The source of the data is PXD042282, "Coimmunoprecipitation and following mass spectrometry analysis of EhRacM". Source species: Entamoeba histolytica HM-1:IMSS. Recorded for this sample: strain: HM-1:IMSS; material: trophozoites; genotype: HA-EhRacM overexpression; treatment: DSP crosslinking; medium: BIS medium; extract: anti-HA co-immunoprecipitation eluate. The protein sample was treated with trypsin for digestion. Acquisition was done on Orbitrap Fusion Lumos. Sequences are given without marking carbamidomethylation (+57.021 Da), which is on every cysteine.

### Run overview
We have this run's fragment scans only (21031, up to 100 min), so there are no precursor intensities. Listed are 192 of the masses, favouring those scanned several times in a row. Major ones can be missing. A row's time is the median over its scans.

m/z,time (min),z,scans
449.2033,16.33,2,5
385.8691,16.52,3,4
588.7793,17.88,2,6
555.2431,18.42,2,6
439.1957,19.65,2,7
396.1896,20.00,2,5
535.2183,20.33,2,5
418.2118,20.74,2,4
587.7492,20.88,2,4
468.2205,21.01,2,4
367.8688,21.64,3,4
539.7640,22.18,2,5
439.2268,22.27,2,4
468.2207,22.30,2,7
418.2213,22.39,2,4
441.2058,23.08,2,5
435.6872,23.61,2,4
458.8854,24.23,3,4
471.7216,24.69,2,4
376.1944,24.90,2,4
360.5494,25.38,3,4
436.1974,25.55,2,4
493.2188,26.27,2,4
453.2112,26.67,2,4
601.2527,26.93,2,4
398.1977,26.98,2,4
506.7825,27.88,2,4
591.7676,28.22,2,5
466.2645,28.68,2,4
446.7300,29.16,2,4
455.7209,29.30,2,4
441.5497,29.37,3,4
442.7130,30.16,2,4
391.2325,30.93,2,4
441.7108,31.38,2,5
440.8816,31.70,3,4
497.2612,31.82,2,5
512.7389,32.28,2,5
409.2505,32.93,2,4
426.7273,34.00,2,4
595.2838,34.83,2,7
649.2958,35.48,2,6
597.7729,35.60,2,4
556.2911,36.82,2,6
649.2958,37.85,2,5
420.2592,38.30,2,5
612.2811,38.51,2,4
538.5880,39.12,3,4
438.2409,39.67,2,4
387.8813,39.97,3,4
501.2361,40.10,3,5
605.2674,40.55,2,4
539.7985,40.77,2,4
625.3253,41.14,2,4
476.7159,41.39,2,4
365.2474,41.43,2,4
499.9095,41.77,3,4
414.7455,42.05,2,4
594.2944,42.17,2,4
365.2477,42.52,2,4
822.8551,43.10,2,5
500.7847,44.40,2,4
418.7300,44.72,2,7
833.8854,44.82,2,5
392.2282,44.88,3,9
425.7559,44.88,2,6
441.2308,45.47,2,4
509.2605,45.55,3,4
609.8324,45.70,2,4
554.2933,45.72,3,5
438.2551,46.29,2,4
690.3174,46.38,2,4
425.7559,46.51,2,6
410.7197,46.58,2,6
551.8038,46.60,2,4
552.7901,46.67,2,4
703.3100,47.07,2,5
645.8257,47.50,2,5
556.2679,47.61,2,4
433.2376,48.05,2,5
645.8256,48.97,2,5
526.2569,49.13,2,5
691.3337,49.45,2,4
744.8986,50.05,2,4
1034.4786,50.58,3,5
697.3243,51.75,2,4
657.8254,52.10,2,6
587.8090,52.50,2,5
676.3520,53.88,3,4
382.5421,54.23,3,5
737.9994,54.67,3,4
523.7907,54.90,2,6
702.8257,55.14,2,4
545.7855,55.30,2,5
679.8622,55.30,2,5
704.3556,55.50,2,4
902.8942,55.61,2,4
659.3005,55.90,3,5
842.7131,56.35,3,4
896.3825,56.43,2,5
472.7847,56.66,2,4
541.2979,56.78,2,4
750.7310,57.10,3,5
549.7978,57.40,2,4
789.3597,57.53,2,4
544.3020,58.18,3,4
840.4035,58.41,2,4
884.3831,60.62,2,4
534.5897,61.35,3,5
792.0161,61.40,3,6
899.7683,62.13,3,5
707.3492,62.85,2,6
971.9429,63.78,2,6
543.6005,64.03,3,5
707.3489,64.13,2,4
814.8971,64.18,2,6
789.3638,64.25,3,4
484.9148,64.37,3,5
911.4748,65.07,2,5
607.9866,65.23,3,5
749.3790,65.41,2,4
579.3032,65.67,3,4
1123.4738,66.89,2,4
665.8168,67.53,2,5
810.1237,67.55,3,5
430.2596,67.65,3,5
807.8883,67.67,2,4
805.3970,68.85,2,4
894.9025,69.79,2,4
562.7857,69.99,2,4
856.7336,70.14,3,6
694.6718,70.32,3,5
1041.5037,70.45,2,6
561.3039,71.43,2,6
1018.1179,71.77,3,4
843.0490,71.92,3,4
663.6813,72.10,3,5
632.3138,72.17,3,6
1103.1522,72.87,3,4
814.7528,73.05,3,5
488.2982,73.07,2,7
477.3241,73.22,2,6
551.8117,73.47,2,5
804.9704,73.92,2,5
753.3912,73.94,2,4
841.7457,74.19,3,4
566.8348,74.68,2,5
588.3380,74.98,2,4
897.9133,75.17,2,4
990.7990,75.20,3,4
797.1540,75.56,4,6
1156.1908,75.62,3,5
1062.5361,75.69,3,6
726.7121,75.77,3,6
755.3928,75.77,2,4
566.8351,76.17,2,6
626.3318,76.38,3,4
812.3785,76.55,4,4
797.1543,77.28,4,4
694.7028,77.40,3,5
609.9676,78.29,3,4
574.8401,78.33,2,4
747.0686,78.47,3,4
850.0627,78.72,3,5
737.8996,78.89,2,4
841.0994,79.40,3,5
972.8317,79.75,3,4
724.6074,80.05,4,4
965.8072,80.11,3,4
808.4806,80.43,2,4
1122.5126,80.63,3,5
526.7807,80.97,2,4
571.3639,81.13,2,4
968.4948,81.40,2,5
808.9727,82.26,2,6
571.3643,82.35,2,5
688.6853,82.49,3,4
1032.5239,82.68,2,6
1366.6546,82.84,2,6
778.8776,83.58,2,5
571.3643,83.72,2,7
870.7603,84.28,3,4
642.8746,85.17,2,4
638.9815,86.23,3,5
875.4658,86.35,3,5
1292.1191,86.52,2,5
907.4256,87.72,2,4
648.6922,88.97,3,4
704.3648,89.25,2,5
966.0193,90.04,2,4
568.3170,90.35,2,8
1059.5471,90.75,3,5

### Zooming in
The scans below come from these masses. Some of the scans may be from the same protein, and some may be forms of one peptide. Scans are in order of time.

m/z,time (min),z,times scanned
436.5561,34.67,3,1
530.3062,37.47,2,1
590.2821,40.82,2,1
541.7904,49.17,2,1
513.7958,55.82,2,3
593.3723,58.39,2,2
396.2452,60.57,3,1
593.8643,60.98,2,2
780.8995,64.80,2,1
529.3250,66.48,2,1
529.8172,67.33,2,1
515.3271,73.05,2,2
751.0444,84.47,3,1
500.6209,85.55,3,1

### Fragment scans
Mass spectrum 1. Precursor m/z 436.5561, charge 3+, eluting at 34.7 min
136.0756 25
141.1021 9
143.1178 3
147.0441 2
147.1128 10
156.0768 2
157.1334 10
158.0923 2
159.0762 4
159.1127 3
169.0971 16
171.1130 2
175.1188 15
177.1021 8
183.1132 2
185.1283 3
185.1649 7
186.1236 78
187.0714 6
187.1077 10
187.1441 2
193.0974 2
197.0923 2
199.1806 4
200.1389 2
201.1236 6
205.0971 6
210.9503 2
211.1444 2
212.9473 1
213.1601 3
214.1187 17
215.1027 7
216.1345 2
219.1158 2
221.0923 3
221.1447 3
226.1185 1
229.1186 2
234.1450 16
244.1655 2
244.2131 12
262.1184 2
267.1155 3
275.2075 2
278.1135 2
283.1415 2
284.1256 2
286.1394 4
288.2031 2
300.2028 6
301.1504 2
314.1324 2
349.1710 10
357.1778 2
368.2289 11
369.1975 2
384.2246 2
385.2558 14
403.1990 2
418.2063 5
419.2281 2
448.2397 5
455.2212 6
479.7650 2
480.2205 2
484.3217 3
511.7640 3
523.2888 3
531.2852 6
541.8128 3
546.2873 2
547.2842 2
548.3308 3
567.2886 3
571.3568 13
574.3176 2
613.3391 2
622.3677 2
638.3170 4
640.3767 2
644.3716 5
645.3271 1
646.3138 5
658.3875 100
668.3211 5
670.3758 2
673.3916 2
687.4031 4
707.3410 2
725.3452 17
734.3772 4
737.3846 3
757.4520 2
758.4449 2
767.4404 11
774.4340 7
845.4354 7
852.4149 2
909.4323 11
Proposed peptide: VDALGDVDTM[Oxidation]KK
Estimated probability: 90%
Next best: none close
Peak assignments: {"y1+": 147.1128, "y2+": 275.2075, "y4+": 523.2888, "y5+": 638.3170, "y6+": 737.3846, "y6++": 369.1975, "y7+": 852.4149, "y8+": 909.4323, "y8++": 455.2212, "y9++": 511.7640, "y10++": 547.2842, "b2+": 215.1027, "b3+": 286.1394, "y5-CH4SO+": 574.3176, "y6-CH4SO+": 673.3916, "y8-CH4SO+": 845.4354, "y9-CH4SO++": 479.7650, "b2-H2O+": 197.0923, "a2+": 187.1077}
Likely interfering peptide: NVSSVPIR [z=2] - y1+ 175.1188, b2+ 214.1187, y2+ 288.2031, b3+ 301.1504, y3+ 385.2558, y4+ 484.3217, y5+ 571.3568, y6+ 658.3875, y7+ 757.4520

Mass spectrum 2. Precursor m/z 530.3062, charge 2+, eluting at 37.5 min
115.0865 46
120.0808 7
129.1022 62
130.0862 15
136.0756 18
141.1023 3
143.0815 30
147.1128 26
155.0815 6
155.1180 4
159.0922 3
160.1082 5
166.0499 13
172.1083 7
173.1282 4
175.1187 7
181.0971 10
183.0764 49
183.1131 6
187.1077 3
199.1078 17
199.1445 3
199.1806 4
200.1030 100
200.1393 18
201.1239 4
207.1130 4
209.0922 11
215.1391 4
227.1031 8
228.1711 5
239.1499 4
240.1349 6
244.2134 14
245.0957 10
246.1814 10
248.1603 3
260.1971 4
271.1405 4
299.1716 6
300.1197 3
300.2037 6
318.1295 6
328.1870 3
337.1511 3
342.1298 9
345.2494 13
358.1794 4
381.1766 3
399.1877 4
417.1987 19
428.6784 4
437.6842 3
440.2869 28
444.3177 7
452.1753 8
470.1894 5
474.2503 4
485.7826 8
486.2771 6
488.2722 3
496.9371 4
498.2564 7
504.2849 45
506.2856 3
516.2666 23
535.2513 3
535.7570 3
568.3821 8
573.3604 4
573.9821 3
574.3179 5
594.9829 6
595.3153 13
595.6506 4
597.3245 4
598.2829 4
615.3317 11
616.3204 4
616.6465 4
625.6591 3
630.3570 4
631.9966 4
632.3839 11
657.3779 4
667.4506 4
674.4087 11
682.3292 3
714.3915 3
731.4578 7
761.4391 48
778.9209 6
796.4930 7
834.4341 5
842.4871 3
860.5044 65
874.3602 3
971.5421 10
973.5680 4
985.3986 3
Proposed peptide: AQVSTEVVVK
Estimated probability: 99%
Next best: none close
Peak assignments: {"y1+": 147.1128, "y2+": 246.1814, "y3+": 345.2494, "y4+": 444.3177, "y5+": 573.3604, "y6+": 674.4087, "y7+": 761.4391, "y8+": 860.5044, "b2+": 200.1030, "b3+": 299.1716, "y1-H2O+": 129.1022, "y1-NH3+": 130.0862, "y2-H2O+": 228.1711, "y6-NH3+": 657.3779, "y9-NH3+": 971.5421, "y9-H2O++": 485.7826, "y9-NH3++": 486.2771, "b2-NH3+": 183.0764, "b6-H2O+": 598.2829, "a2+": 172.1083, "int STE-H2O": 300.1197, "int STE": 318.1295, "int EVV": 328.1870, "int VSTE": 417.1987}

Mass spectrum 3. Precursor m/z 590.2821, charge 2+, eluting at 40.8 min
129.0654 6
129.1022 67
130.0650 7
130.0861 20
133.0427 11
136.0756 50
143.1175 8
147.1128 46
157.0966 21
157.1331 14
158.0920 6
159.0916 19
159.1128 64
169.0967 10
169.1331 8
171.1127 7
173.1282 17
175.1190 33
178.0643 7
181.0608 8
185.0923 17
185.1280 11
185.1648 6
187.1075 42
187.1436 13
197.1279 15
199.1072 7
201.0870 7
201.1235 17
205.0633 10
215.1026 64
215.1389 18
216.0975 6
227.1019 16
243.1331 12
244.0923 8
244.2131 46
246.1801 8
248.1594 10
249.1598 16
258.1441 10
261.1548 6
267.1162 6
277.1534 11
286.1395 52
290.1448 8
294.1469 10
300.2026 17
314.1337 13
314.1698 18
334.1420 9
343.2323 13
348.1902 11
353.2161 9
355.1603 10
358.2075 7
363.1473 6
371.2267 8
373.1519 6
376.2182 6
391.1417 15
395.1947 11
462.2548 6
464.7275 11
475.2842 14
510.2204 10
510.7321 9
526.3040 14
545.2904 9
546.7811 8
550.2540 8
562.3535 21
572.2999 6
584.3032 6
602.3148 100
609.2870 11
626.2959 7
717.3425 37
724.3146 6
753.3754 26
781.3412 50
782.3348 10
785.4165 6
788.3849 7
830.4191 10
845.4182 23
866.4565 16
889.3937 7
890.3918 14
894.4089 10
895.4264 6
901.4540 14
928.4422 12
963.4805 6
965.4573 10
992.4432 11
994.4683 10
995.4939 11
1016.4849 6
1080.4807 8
Compared with scan 1, the neutral mass is about 128.10 Da lighter. Recurring here: that scan's b2+, b3+ and y1+. Shifted by that mass: that scan's y4+ to 395.1947 (y3+ here), y5+ to 510.2204 (y4+ here), y6+ to 609.2870 (y5+ here), y7+ to 724.3146 (y6+ here), y8+ to 781.3412 (y7+ here).
Proposed peptide: VDALGDVDTM[Oxidation]K
Estimated probability: 99%
Next best: none close
Peak assignments: {"y1+": 147.1128, "y2+": 294.1469, "y3+": 395.1947, "y4+": 510.2204, "y5+": 609.2870, "y6+": 724.3146, "y7+": 781.3412, "y8+": 894.4089, "y9+": 965.4573, "y10+": 1080.4807, "b2+": 215.1026, "b3+": 286.1395, "y1-H2O+": 129.1022, "y1-NH3+": 130.0861, "y5-CH4SO+": 545.2904, "y7-CH4SO+": 717.3425, "y8-CH4SO+": 830.4191, "y9-CH4SO+": 901.4540, "y10-CH4SO+": 1016.4849, "a2+": 187.1075, "a3+": 258.1441}

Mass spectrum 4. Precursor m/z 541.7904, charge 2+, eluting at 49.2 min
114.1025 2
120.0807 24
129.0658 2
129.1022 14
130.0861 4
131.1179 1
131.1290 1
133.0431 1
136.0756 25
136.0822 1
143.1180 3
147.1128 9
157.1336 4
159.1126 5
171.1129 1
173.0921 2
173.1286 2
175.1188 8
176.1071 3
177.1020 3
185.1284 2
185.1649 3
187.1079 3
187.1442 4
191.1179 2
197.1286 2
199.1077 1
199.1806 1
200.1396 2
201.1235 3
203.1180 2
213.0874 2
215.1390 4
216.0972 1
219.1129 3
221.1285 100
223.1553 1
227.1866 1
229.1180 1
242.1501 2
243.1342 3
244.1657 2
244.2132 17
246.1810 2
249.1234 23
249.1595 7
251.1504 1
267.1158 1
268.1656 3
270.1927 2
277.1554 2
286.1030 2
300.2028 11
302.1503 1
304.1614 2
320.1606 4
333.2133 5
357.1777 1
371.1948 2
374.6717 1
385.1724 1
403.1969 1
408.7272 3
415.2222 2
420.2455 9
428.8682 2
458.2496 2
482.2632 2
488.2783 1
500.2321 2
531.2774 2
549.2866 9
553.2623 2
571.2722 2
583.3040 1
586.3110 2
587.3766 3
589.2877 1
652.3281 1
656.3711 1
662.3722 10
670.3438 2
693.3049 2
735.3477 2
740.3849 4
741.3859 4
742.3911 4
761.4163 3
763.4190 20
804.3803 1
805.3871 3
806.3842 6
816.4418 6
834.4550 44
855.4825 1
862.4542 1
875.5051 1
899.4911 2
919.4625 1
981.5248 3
Proposed peptide: TFATIESSVK
Estimated probability: 99%
Next best: none close
Peak assignments: {"y1+": 147.1128, "y2+": 246.1810, "y3+": 333.2133, "y4+": 420.2455, "y5+": 549.2866, "y6+": 662.3722, "y7+": 763.4190, "y8+": 834.4550, "y9+": 981.5248, "b2+": 249.1234, "b3+": 320.1606, "y1-H2O+": 129.1022, "y1-NH3+": 130.0861, "y5-H2O+": 531.2774, "y8-H2O+": 816.4418, "y8-H2O++": 408.7272, "y9-H2O++": 482.2632, "b3-H2O+": 302.1503, "b4-H2O+": 403.1969, "a2+": 221.1285, "int SV-CO": 159.1126, "int AT": 173.0921, "int SV": 187.1079, "int TI-CO": 187.1442, "int FA-CO": 191.1179, "int TI-H2O": 197.1286, "int TI": 215.1390, "int FA": 219.1129, "int IE": 243.1342, "immonium F": 120.0807}

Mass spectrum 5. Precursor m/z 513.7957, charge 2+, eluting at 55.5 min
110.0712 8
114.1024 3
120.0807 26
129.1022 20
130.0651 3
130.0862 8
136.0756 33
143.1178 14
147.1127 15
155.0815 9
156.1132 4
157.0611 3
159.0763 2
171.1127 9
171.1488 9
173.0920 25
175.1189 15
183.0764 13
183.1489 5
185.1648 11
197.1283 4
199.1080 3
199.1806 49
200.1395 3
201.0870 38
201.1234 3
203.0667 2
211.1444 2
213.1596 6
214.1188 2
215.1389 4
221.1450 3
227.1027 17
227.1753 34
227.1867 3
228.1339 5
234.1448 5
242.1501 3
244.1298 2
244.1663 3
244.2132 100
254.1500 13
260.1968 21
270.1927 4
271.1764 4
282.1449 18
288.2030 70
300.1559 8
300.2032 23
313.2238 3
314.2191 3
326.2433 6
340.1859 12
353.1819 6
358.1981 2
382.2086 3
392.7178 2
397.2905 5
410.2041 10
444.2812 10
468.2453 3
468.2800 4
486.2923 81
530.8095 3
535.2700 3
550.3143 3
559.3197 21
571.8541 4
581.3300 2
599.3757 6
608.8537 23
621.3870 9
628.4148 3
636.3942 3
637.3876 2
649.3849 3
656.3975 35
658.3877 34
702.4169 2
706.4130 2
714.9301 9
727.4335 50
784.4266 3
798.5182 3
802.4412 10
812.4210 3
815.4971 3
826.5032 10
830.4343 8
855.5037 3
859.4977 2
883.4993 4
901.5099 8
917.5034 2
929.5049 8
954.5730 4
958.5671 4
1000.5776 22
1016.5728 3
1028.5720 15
Proposed peptide: EAVAGIPELK
Estimated probability: 99%
Next best: none close
Peak assignments: {"y1+": 147.1127, "y2+": 260.1968, "y4+": 486.2923, "y5+": 599.3757, "y6+": 656.3975, "y7+": 727.4335, "y8+": 826.5032, "b2+": 201.0870, "b3+": 300.1559, "y1-H2O+": 129.1022, "y1-NH3+": 130.0862, "y4-H2O+": 468.2800, "b2-H2O+": 183.0764, "b3-H2O+": 282.1449, "b4-H2O+": 353.1819, "b5-H2O+": 410.2041, "a2+": 173.0920, "int VAG": 228.1339, "int AVA": 242.1501, "int IPE": 340.1859}

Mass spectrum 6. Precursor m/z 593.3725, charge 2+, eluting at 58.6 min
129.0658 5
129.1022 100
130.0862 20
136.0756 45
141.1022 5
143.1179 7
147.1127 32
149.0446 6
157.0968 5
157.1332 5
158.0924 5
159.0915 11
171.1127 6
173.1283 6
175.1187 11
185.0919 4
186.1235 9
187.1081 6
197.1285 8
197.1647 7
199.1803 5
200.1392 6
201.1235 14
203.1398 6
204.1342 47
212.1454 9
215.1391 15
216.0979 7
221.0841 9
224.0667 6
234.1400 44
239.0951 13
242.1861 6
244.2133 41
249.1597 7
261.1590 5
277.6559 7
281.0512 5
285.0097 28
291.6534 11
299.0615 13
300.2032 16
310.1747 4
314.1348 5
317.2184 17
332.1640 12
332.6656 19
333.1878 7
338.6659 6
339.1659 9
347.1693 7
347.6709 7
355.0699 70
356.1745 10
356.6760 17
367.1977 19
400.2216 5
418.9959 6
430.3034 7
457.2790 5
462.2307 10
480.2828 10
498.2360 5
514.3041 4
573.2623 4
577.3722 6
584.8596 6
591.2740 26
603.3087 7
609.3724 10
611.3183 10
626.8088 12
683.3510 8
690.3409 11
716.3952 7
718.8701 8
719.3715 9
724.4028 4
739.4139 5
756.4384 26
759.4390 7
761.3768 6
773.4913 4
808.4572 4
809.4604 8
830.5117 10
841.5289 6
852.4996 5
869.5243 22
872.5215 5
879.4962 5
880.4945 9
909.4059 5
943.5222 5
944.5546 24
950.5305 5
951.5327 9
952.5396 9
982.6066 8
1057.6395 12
Proposed peptide: KLNGPVFIIGK
Estimated probability: 99%
Next best: none close
Peak assignments: {"y1+": 147.1127, "y2+": 204.1342, "y3+": 317.2184, "y4+": 430.3034, "y5+": 577.3722, "y7+": 773.4913, "y8+": 830.5117, "y9+": 944.5546, "y10+": 1057.6395, "b2+": 242.1861, "b6+": 609.3724, "b7+": 756.4384, "b8+": 869.5243, "b9+": 982.6066, "y1-H2O+": 129.1022, "y1-NH3+": 130.0862, "y2-H2O+": 186.1235, "y2-NH3+": 187.1081, "b7-NH3+": 739.4139, "b8-NH3+": 852.4996, "a8+": 841.5289, "prec-NH3++": 584.8596, "int PVFI": 457.2790}

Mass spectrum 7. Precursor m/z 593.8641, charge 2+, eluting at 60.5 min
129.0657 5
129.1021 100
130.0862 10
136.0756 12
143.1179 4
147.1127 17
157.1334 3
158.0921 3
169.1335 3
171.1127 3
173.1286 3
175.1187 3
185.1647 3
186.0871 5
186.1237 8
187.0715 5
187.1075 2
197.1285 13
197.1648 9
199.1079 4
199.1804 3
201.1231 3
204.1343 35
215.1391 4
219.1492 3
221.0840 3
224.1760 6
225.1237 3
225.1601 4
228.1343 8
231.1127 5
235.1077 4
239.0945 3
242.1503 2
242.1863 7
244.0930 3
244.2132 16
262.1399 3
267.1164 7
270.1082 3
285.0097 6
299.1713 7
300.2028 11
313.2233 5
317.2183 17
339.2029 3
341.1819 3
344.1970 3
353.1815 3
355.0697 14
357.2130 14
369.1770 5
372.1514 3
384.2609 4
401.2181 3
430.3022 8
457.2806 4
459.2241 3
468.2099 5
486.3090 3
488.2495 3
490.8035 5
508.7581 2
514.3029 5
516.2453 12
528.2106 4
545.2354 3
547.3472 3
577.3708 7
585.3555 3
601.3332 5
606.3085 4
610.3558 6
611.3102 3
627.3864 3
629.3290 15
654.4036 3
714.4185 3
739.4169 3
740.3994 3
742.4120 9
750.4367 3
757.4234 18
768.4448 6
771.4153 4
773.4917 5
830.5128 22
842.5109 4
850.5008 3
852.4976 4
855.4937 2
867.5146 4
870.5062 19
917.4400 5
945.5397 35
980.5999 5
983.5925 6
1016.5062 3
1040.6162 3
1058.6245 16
Relative to scan 6, this peptide measures about 0.98 Da heavier. Shared peaks include that scan's b2+, y1+, y2+, y3+, y4+, y5+, y7+ and y8+. Moved by the same mass: scan 6's b6+ to 610.3558, b7+ to 757.4234, b8+ to 870.5062, b9+ to 983.5925, y9+ to 945.5397.
Proposed peptide: KLN[Deamidated]GPVFIIGK
Estimated probability: 99%
Next best: none close
Peak assignments: {"y1+": 147.1127, "y2+": 204.1343, "y3+": 317.2183, "y4+": 430.3022, "y5+": 577.3708, "y7+": 773.4917, "y8+": 830.5128, "y9+": 945.5397, "y10+": 1058.6245, "b2+": 242.1863, "b3+": 357.2130, "b6+": 610.3558, "b7+": 757.4234, "b8+": 870.5062, "b9+": 983.5925, "b10+": 1040.6162, "y1-H2O+": 129.1021, "y1-NH3+": 130.0862, "y2-H2O+": 186.1237, "y2-NH3+": 187.1075, "b2-H2O+": 224.1760, "b2-NH3+": 225.1601, "b3-H2O+": 339.2029, "b7-H2O+": 739.4169, "b7-NH3+": 740.3994, "b8-H2O+": 852.4976, "a8+": 842.5109, "prec-NH3++": 585.3555, "int N[Deamidated]GP": 270.1082, "int PVF": 344.1970, "int N[Deamidated]GPV": 369.1770, "int GPVF": 401.2181, "int PVFI": 457.2806, "int PVFIIG": 627.3864}

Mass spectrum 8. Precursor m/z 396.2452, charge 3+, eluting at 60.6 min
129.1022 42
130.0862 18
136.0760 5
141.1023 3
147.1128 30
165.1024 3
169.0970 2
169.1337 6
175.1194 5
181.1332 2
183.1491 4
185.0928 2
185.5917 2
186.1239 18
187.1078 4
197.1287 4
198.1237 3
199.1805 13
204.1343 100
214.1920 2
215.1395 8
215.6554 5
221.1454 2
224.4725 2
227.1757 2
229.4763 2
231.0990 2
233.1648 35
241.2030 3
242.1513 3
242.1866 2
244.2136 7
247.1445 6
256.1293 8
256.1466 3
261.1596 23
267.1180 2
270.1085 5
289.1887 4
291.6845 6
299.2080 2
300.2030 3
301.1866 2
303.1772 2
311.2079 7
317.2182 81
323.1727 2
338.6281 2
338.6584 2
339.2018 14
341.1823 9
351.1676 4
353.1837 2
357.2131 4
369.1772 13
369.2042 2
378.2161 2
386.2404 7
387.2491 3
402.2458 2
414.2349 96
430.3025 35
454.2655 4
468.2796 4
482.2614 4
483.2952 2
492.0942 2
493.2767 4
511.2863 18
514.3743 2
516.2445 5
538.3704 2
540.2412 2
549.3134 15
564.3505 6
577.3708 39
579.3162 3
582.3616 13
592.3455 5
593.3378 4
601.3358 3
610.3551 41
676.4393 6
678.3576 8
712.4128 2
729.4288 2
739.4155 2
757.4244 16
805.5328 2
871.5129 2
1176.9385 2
Same neutral mass as scan 7, at another charge and at about the same time. The peaks in common include scan 7's b3+, b6+, b7+, y1+, y2+, y3+, y4+ and y5+.
Proposed peptide: KLN[Deamidated]GPVFIIGK
Estimated probability: 99%
Next best: none close
Peak assignments: {"y1+": 147.1128, "y2+": 204.1343, "y3+": 317.2182, "y4+": 430.3025, "y4++": 215.6554, "y5+": 577.3708, "y5++": 289.1887, "y6+": 676.4393, "y7++": 387.2491, "b2+": 242.1866, "b3+": 357.2131, "b4+": 414.2349, "b5+": 511.2863, "b5++": 256.1466, "b6+": 610.3551, "b7+": 757.4244, "y1-H2O+": 129.1022, "y1-NH3+": 130.0862, "y2-H2O+": 186.1239, "y2-NH3+": 187.1078, "y3-H2O+": 299.2080, "b3-H2O+": 339.2018, "b5-H2O+": 493.2767, "b5-H2O++": 247.1445, "b6-H2O+": 592.3455, "b7-H2O+": 739.4155, "b9-H2O++": 483.2952, "a2+": 214.1920, "a4+": 386.2404, "a6+": 582.3616, "a7+": 729.4288, "int PV-CO": 169.1337, "int PV": 197.1287, "int II-CO": 199.1805, "int II": 227.1757, "int FI-CO": 233.1648, "int FI": 261.1596, "int N[Deamidated]GP": 270.1085, "int N[Deamidated]GPV": 369.1772}

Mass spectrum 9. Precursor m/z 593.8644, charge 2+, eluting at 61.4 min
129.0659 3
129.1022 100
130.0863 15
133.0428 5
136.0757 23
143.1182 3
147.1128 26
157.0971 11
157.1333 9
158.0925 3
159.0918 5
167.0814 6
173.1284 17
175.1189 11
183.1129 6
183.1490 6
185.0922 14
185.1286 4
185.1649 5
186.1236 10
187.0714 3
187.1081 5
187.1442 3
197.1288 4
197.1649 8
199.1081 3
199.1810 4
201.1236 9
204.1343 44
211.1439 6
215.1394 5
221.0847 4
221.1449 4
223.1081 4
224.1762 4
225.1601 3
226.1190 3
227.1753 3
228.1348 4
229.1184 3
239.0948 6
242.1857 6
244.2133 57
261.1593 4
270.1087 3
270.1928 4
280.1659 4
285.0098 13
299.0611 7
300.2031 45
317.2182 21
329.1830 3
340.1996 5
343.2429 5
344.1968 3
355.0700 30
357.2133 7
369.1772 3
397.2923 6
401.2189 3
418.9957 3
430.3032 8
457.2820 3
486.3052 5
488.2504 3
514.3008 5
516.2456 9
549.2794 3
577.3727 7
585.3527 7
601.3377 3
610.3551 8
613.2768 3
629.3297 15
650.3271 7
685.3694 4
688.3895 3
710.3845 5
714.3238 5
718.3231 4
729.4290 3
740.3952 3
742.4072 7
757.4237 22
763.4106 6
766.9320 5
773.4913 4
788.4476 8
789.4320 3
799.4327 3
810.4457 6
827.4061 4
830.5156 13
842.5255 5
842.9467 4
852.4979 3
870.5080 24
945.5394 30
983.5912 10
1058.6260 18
Same neutral mass as scan 8, at another charge. Shared peaks include that scan's b3+, b6+, b7+, y1+, y2+, y3+, y4+ and y5+.
Proposed peptide: KLN[Deamidated]GPVFIIGK
Estimated probability: 99%
Next best: none close
Peak assignments: {"y1+": 147.1128, "y2+": 204.1343, "y3+": 317.2182, "y4+": 430.3032, "y5+": 577.3727, "y7+": 773.4913, "y8+": 830.5156, "y9+": 945.5394, "y10+": 1058.6260, "b2+": 242.1857, "b3+": 357.2133, "b6+": 610.3551, "b7+": 757.4237, "b8+": 870.5080, "b9+": 983.5912, "y1-H2O+": 129.1022, "y1-NH3+": 130.0863, "y2-H2O+": 186.1236, "y2-NH3+": 187.1081, "b2-H2O+": 224.1762, "b2-NH3+": 225.1601, "b7-NH3+": 740.3952, "b8-H2O+": 852.4979, "a7+": 729.4290, "prec-NH3++": 585.3527, "int N[Deamidated]GP": 270.1087, "int PVF": 344.1968, "int N[Deamidated]GPV": 369.1772, "int GPVF": 401.2189, "int PVFI": 457.2820}

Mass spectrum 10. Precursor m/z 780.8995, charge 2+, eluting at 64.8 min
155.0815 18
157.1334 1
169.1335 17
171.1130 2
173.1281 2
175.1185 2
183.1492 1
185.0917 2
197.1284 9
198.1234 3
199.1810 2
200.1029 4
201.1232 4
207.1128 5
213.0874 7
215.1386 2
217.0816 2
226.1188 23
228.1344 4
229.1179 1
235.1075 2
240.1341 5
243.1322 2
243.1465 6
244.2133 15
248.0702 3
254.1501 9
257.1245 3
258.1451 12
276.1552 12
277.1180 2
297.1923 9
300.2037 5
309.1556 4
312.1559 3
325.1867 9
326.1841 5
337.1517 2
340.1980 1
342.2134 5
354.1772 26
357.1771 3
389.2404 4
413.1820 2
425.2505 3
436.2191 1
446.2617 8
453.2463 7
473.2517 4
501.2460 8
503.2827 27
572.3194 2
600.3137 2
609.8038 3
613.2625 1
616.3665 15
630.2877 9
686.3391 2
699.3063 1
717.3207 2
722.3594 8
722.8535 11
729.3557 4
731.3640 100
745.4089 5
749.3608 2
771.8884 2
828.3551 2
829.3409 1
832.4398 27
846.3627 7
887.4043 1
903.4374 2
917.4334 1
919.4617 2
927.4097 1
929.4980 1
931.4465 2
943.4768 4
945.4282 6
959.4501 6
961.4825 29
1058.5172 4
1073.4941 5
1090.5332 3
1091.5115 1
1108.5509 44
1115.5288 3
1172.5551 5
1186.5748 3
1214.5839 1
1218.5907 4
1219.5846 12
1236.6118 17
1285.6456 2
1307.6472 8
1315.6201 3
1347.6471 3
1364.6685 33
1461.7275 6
Proposed peptide: VPGAQFESEIGGLEK
Estimated probability: 99%
Next best: none close
Peak assignments: {"y2+": 276.1552, "y3+": 389.2404, "y4+": 446.2617, "y5+": 503.2827, "y6+": 616.3665, "y7+": 745.4089, "y8+": 832.4398, "y9+": 961.4825, "y10+": 1108.5509, "y11+": 1236.6118, "y12+": 1307.6472, "y13+": 1364.6685, "y14+": 1461.7275, "y14++": 731.3640, "b2+": 197.1284, "b3+": 254.1501, "b4+": 325.1867, "b5+": 453.2463, "b6+": 600.3137, "b7+": 729.3557, "b9+": 945.4282, "b10+": 1058.5172, "b11+": 1115.5288, "b12+": 1172.5551, "b13+": 1285.6456, "y2-H2O+": 258.1451, "y9-H2O+": 943.4768, "y10-H2O+": 1090.5332, "y11-H2O+": 1218.5907, "y11-NH3+": 1219.5846, "y11-H2O++": 609.8038, "y13-NH3+": 1347.6471, "y14-H2O++": 722.3594, "y14-NH3++": 722.8535, "b5-NH3+": 436.2191, "a2+": 169.1335, "a4+": 297.1923, "a5+": 425.2505, "a6+": 572.3194, "a9+": 917.4334, "prec-H2O++": 771.8884, "int PG": 155.0815, "int IG": 171.1130, "int AQ": 200.1029, "int EI-CO": 215.1386, "int ES": 217.0816, "int PGA": 226.1188, "int IGG": 228.1344, "int EI": 243.1322, "int GAQ": 257.1245, "int FE": 277.1180, "int PGAQ": 354.1772, "int EIGG": 357.1771, "int PGAQF": 501.2460, "int PGAQFE": 630.2877}

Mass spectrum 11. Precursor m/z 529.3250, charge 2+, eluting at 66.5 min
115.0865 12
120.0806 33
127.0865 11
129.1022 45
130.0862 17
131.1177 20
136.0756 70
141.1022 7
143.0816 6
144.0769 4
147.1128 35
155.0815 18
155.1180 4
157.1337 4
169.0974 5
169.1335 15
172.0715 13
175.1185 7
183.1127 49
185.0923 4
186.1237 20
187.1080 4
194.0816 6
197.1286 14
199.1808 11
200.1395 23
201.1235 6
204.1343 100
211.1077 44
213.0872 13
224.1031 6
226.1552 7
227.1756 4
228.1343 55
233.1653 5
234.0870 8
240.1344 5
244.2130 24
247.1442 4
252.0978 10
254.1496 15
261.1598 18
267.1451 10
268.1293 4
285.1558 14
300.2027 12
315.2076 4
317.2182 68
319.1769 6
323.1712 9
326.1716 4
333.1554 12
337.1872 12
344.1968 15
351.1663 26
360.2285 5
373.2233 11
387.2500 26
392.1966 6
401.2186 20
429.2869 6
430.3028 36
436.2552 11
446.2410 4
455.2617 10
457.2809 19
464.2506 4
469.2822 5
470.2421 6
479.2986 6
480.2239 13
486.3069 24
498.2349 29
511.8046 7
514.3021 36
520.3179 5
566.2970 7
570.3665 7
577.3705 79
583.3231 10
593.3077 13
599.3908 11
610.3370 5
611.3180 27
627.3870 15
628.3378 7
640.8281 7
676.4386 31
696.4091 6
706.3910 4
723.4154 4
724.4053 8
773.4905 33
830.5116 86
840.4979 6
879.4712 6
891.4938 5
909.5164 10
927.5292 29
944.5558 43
Compared with scan 6, this peptide measures about 128.09 Da lighter. Shared peaks include that scan's y1+, y2+, y3+, y4+, y5+, y7+, y8+ and y9+.
Proposed peptide: LNGPVFIIGK
Estimated probability: 99%
Next best: none close
Peak assignments: {"y1+": 147.1128, "y2+": 204.1343, "y3+": 317.2182, "y4+": 430.3028, "y5+": 577.3705, "y6+": 676.4386, "y7+": 773.4905, "y7++": 387.2500, "y8+": 830.5116, "y9+": 944.5558, "b2+": 228.1343, "b3+": 285.1558, "y1-H2O+": 129.1022, "y1-NH3+": 130.0862, "y2-H2O+": 186.1237, "y2-NH3+": 187.1080, "y9-NH3+": 927.5292, "b2-NH3+": 211.1077, "b3-H2O+": 267.1451, "b3-NH3+": 268.1293, "b5-NH3+": 464.2506, "b6-H2O+": 610.3370, "b6-NH3+": 611.3180, "b7-H2O+": 723.4154, "b7-NH3+": 724.4053, "a2+": 200.1395, "prec-H2O++": 520.3179, "int GP-CO": 127.0865, "int NG-CO": 144.0769, "int GP": 155.0815, "int PV-CO": 169.1335, "int NG": 172.0715, "int PV": 197.1286, "int II-CO": 199.1808, "int II": 227.1756, "int FI-CO": 233.1653, "int VF": 247.1442, "int GPV": 254.1496, "int FI": 261.1598, "int PVF": 344.1968, "int VFI": 360.2285, "int GPVF": 401.2186, "int PVFI": 457.2809, "int PVFII": 570.3665, "int PVFIIG": 627.3870, "immonium F": 120.0806}

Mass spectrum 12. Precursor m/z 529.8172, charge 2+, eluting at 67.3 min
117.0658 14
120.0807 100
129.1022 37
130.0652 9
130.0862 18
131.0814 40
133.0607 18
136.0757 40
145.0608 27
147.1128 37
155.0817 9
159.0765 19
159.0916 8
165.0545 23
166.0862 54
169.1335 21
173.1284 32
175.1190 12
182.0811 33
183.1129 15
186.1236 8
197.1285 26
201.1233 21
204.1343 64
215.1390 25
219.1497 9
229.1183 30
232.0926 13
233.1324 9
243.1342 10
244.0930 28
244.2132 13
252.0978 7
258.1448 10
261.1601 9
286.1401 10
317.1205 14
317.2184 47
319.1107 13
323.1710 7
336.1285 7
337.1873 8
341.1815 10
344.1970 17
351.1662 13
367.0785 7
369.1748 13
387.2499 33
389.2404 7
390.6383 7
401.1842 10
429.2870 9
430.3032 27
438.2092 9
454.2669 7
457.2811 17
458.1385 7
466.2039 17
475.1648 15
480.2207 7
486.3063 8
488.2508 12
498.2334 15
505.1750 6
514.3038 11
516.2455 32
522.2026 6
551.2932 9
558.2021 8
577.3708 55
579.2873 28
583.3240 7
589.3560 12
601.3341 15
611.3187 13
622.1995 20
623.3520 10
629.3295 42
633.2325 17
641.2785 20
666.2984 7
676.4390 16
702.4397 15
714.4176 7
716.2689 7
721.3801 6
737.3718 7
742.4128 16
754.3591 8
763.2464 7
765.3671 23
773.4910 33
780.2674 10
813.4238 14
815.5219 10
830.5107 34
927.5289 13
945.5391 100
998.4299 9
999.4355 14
Compared with scan 11, this peptide measures about 0.98 Da heavier. The peaks in common include that scan's y2+, y3+, y4+, y5+, y6+, y7+, y7++ and y8+. Moved by the same mass: that scan's b2+ to 229.1183, b3+ to 286.1401, y9+ to 945.5391.
Proposed peptide: LN[Deamidated]GPVFIIGK
Estimated probability: 99%
Next best: none close
Peak assignments: {"y1+": 147.1128, "y2+": 204.1343, "y3+": 317.2184, "y4+": 430.3032, "y5+": 577.3708, "y6+": 676.4390, "y7+": 773.4910, "y7++": 387.2499, "y8+": 830.5107, "y9+": 945.5391, "b2+": 229.1183, "b3+": 286.1401, "b6+": 629.3295, "b7+": 742.4128, "y1-H2O+": 129.1022, "y1-NH3+": 130.0862, "y2-H2O+": 186.1236, "b6-H2O+": 611.3187, "a2+": 201.1233, "a3+": 258.1448, "a6+": 601.3341, "a7+": 714.4176, "int PVF": 344.1970, "int N[Deamidated]GPV": 369.1748, "int PVFI": 457.2811, "immonium F": 120.0807}

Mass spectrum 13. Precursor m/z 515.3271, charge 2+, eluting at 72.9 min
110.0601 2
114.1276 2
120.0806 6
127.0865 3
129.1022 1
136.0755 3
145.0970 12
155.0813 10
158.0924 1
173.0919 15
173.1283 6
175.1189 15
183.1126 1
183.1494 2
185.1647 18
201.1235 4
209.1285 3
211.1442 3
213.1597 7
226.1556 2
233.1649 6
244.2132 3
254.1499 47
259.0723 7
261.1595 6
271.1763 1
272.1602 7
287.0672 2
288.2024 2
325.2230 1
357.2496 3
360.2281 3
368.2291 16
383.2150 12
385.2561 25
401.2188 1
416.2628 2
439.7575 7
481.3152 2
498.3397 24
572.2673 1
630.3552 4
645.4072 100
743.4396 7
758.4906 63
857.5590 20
Proposed peptide: ATVIFIPLR
Estimated probability: 99%
Next best: none close
Peak assignments: {"y1+": 175.1189, "y2+": 288.2024, "y3+": 385.2561, "y4+": 498.3397, "y6+": 758.4906, "y7+": 857.5590, "b2+": 173.0919, "b3+": 272.1602, "y1-NH3+": 158.0924, "y2-NH3+": 271.1763, "y3-NH3+": 368.2291, "y4-NH3+": 481.3152, "b2-H2O+": 155.0813, "b3-H2O+": 254.1499, "a2+": 145.0970, "int TV-CO": 173.1283, "int TV-H2O": 183.1126, "int IP-CO": 183.1494, "int VI-CO": 185.1647, "int TV": 201.1235, "int IP": 211.1442, "int VI": 213.1597, "int IF-CO": 233.1649, "int IF": 261.1595, "int VIF": 360.2281, "immonium F": 120.0806}

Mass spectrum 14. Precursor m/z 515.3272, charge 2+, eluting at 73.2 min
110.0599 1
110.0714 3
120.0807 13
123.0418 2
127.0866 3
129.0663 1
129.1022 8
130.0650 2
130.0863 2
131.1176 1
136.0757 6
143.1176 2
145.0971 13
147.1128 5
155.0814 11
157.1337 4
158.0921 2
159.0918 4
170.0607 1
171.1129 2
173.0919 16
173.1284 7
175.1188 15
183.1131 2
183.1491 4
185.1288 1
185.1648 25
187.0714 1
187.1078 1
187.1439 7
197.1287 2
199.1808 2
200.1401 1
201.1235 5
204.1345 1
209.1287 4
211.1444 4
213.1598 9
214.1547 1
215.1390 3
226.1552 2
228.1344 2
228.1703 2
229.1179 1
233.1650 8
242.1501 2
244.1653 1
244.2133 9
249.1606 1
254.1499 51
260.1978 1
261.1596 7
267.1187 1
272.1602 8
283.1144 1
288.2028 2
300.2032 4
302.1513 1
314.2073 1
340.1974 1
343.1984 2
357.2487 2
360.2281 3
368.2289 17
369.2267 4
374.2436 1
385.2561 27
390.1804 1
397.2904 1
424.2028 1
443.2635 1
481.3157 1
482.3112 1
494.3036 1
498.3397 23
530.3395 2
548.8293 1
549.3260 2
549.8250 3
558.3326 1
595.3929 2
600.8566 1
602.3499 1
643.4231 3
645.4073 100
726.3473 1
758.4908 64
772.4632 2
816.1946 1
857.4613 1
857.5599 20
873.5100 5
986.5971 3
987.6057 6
The same precursor as scan 13 and at about the same time. Recurring here: that scan's b2+, b3+, y1+, y2+, y3+, y4+, y6+ and y7+.
Proposed peptide: ATVIFIPLR
Estimated probability: 99%
Next best: none close
Peak assignments: {"y1+": 175.1188, "y2+": 288.2028, "y3+": 385.2561, "y4+": 498.3397, "y6+": 758.4908, "y7+": 857.5599, "b2+": 173.0919, "b3+": 272.1602, "y1-NH3+": 158.0921, "y3-NH3+": 368.2289, "y4-NH3+": 481.3157, "b2-H2O+": 155.0814, "b3-H2O+": 254.1499, "a2+": 145.0971, "a3+": 244.1653, "int TV-CO": 173.1284, "int TV-H2O": 183.1131, "int IP-CO": 183.1491, "int TV": 201.1235, "int IP": 211.1444, "int IF-CO": 233.1650, "int IF": 261.1596, "int VIF": 360.2281, "int IFI": 374.2436, "immonium F": 120.0807}
Likely interfering peptide: IVTLQLTELLNKR [z=3] - b2+ 213.1598, b3+ 314.2073, y4+ 530.3395, y5+ 643.4231, y6+ 772.4632, y7+ 873.5100, y8+ 986.5971

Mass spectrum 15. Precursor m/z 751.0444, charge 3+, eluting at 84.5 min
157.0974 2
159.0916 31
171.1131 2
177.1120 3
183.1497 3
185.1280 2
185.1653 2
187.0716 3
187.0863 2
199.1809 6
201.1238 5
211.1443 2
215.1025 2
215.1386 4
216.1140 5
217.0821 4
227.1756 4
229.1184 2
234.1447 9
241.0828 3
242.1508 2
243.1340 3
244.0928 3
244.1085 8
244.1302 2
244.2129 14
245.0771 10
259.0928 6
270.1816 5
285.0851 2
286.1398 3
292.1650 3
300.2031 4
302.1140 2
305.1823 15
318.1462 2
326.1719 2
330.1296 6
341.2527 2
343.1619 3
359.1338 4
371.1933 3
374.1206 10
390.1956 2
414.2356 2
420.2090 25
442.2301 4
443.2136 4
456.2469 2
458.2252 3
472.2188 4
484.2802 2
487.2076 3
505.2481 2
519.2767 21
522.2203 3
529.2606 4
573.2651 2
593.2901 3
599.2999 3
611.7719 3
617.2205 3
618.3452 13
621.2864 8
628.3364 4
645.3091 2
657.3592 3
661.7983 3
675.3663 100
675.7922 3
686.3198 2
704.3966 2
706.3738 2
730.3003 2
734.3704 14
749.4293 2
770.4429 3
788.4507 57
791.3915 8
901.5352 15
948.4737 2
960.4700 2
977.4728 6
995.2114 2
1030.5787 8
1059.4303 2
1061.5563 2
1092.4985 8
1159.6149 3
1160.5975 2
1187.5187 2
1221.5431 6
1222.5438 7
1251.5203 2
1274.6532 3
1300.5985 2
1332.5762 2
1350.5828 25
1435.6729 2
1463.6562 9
Proposed peptide: YKDDVLGWDEEIIGVVDASK
Estimated probability: 99%
Next best: none close
Peak assignments: {"y2+": 234.1447, "y3+": 305.1823, "y4+": 420.2090, "y5+": 519.2767, "y6+": 618.3452, "y7+": 675.3663, "y8+": 788.4507, "y9+": 901.5352, "y10+": 1030.5787, "y11+": 1159.6149, "y12+": 1274.6532, "b2+": 292.1650, "b4+": 522.2203, "b5+": 621.2864, "b6+": 734.3704, "b7+": 791.3915, "b8+": 977.4728, "b9+": 1092.4985, "b10+": 1221.5431, "b11+": 1350.5828, "b11++": 675.7922, "b12+": 1463.6562, "y7-H2O+": 657.3592, "y8-H2O+": 770.4429, "b11-H2O+": 1332.5762, "a5+": 593.2901, "a6+": 706.3738, "a12+": 1435.6729, "int GV": 157.0974, "int LG": 171.1131, "int DA": 187.0716, "int II-CO": 199.1809, "int DV": 215.1025, "int EI-CO": 215.1386, "int GW-CO": 216.1140, "int DE-CO": 217.0821, "int II": 227.1756, "int EE-H2O": 241.0828, "int EI": 243.1340, "int GW": 244.1085, "int KD": 244.1302, "int DE": 245.0771, "int EE": 259.0928, "int VLG": 270.1816, "int VDA": 286.1398, "int WD": 302.1140, "int DDV": 330.1296, "int GWD": 359.1338, "int GVVD": 371.1933, "int DEE": 374.1206, "int DDVL": 443.2136, "int KDDV": 458.2252, "int LGWD": 472.2188, "immonium W": 159.0916, "b10+ isotope": 1222.5438}

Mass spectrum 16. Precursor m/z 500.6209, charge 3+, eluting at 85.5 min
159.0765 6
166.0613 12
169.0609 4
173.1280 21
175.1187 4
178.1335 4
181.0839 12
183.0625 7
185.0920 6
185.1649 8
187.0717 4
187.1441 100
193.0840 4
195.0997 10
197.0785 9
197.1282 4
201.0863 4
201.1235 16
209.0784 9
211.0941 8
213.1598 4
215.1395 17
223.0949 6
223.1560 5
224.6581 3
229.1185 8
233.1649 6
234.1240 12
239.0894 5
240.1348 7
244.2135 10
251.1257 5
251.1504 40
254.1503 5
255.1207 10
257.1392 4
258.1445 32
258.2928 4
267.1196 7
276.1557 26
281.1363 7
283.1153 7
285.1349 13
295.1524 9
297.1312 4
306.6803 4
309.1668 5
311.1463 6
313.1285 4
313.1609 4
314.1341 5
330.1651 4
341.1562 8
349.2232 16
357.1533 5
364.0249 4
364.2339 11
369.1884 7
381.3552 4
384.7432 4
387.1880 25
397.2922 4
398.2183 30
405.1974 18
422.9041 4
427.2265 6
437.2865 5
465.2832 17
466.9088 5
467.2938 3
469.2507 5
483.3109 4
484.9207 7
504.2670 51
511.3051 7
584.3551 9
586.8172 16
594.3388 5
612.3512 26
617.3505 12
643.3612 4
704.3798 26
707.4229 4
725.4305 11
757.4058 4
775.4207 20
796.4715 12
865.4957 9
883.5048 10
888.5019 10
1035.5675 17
Proposed peptide: TLLHFIASIVEEK
Estimated probability: 99%
Next best: none close
Peak assignments: {"y2+": 276.1557, "y3+": 405.1974, "y4+": 504.2670, "y5+": 617.3505, "y6+": 704.3798, "y7+": 775.4207, "y8+": 888.5019, "y9+": 1035.5675, "y10++": 586.8172, "y11++": 643.3612, "b2+": 215.1395, "b4+": 465.2832, "b5+": 612.3512, "b5++": 306.6803, "b6+": 725.4305, "b7+": 796.4715, "b8+": 883.5048, "y2-H2O+": 258.1445, "y3-H2O+": 387.1880, "y7-H2O+": 757.4058, "b2-H2O+": 197.1282, "b5-H2O+": 594.3388, "b6-H2O+": 707.4229, "b8-H2O+": 865.4957, "a2+": 187.1441, "a4+": 437.2865, "a5+": 584.3551, "int AS": 159.0765, "int SI-CO": 173.1280, "int IV-CO": 185.1649, "int SI": 201.1235, "int IV": 213.1598, "int LH-CO": 223.1560, "int VE": 229.1185, "int LH": 251.1504, "int HF-CO": 257.1392, "int HF": 285.1349, "int LLH": 364.2339, "int LHF": 398.2183, "int LLHF": 511.3051}

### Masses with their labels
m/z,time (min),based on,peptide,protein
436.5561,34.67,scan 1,VDALGDVDTM[Oxidation]KK,"Diaphanous protein, homolog 1, putative (C4LZ08)"
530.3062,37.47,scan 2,AQVSTEVVVK,40S ribosomal protein S7 (C4M9F9)
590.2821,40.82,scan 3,VDALGDVDTM[Oxidation]K,"Diaphanous protein, homolog 1, putative (C4LZ08)"
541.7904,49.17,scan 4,TFATIESSVK,"Diaphanous protein, homolog 1, putative (C4LZ08)"
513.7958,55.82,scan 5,EAVAGIPELK,40S ribosomal protein S7 (C4M9F9)
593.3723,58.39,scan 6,KLNGPVFIIGK,40S ribosomal protein S7 (C4M9F9)
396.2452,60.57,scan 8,KLN[Deamidated]GPVFIIGK,40S ribosomal protein S7 (C4M9F9)
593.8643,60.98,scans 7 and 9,KLN[Deamidated]GPVFIIGK,40S ribosomal protein S7 (C4M9F9)
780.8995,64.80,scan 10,VPGAQFESEIGGLEK,"Diaphanous protein, homolog 1, putative (C4LZ08)"
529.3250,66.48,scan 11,LNGPVFIIGK,40S ribosomal protein S7 (C4M9F9)
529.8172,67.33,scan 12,LN[Deamidated]GPVFIIGK,40S ribosomal protein S7 (C4M9F9)
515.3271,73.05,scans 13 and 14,ATVIFIPLR,40S ribosomal protein S7 (C4M9F9)
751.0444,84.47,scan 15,YKDDVLGWDEEIIGVVDASK,"Diaphanous protein, homolog 1, putative (C4LZ08)"
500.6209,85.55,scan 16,TLLHFIASIVEEK,"Diaphanous protein, homolog 1, putative (C4LZ08)"

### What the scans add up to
- Scans 1, 3, 4, 10, 15 and 16: 6 peptides of Diaphanous protein, homolog 1, putative (EHI_118260, C4LZ08). These scans cover residues 980-1037 and 1147-1158 of its 1176 residues.
- Scans 2, 5, 6, 7, 8, 9, 11, 12, 13 and 14: 5 peptides of 40S ribosomal protein S7 (EHI_067530, C4M9F9). These scans cover residues 14-23, 36-45, 63-71 and 90-100 of its 201 residues.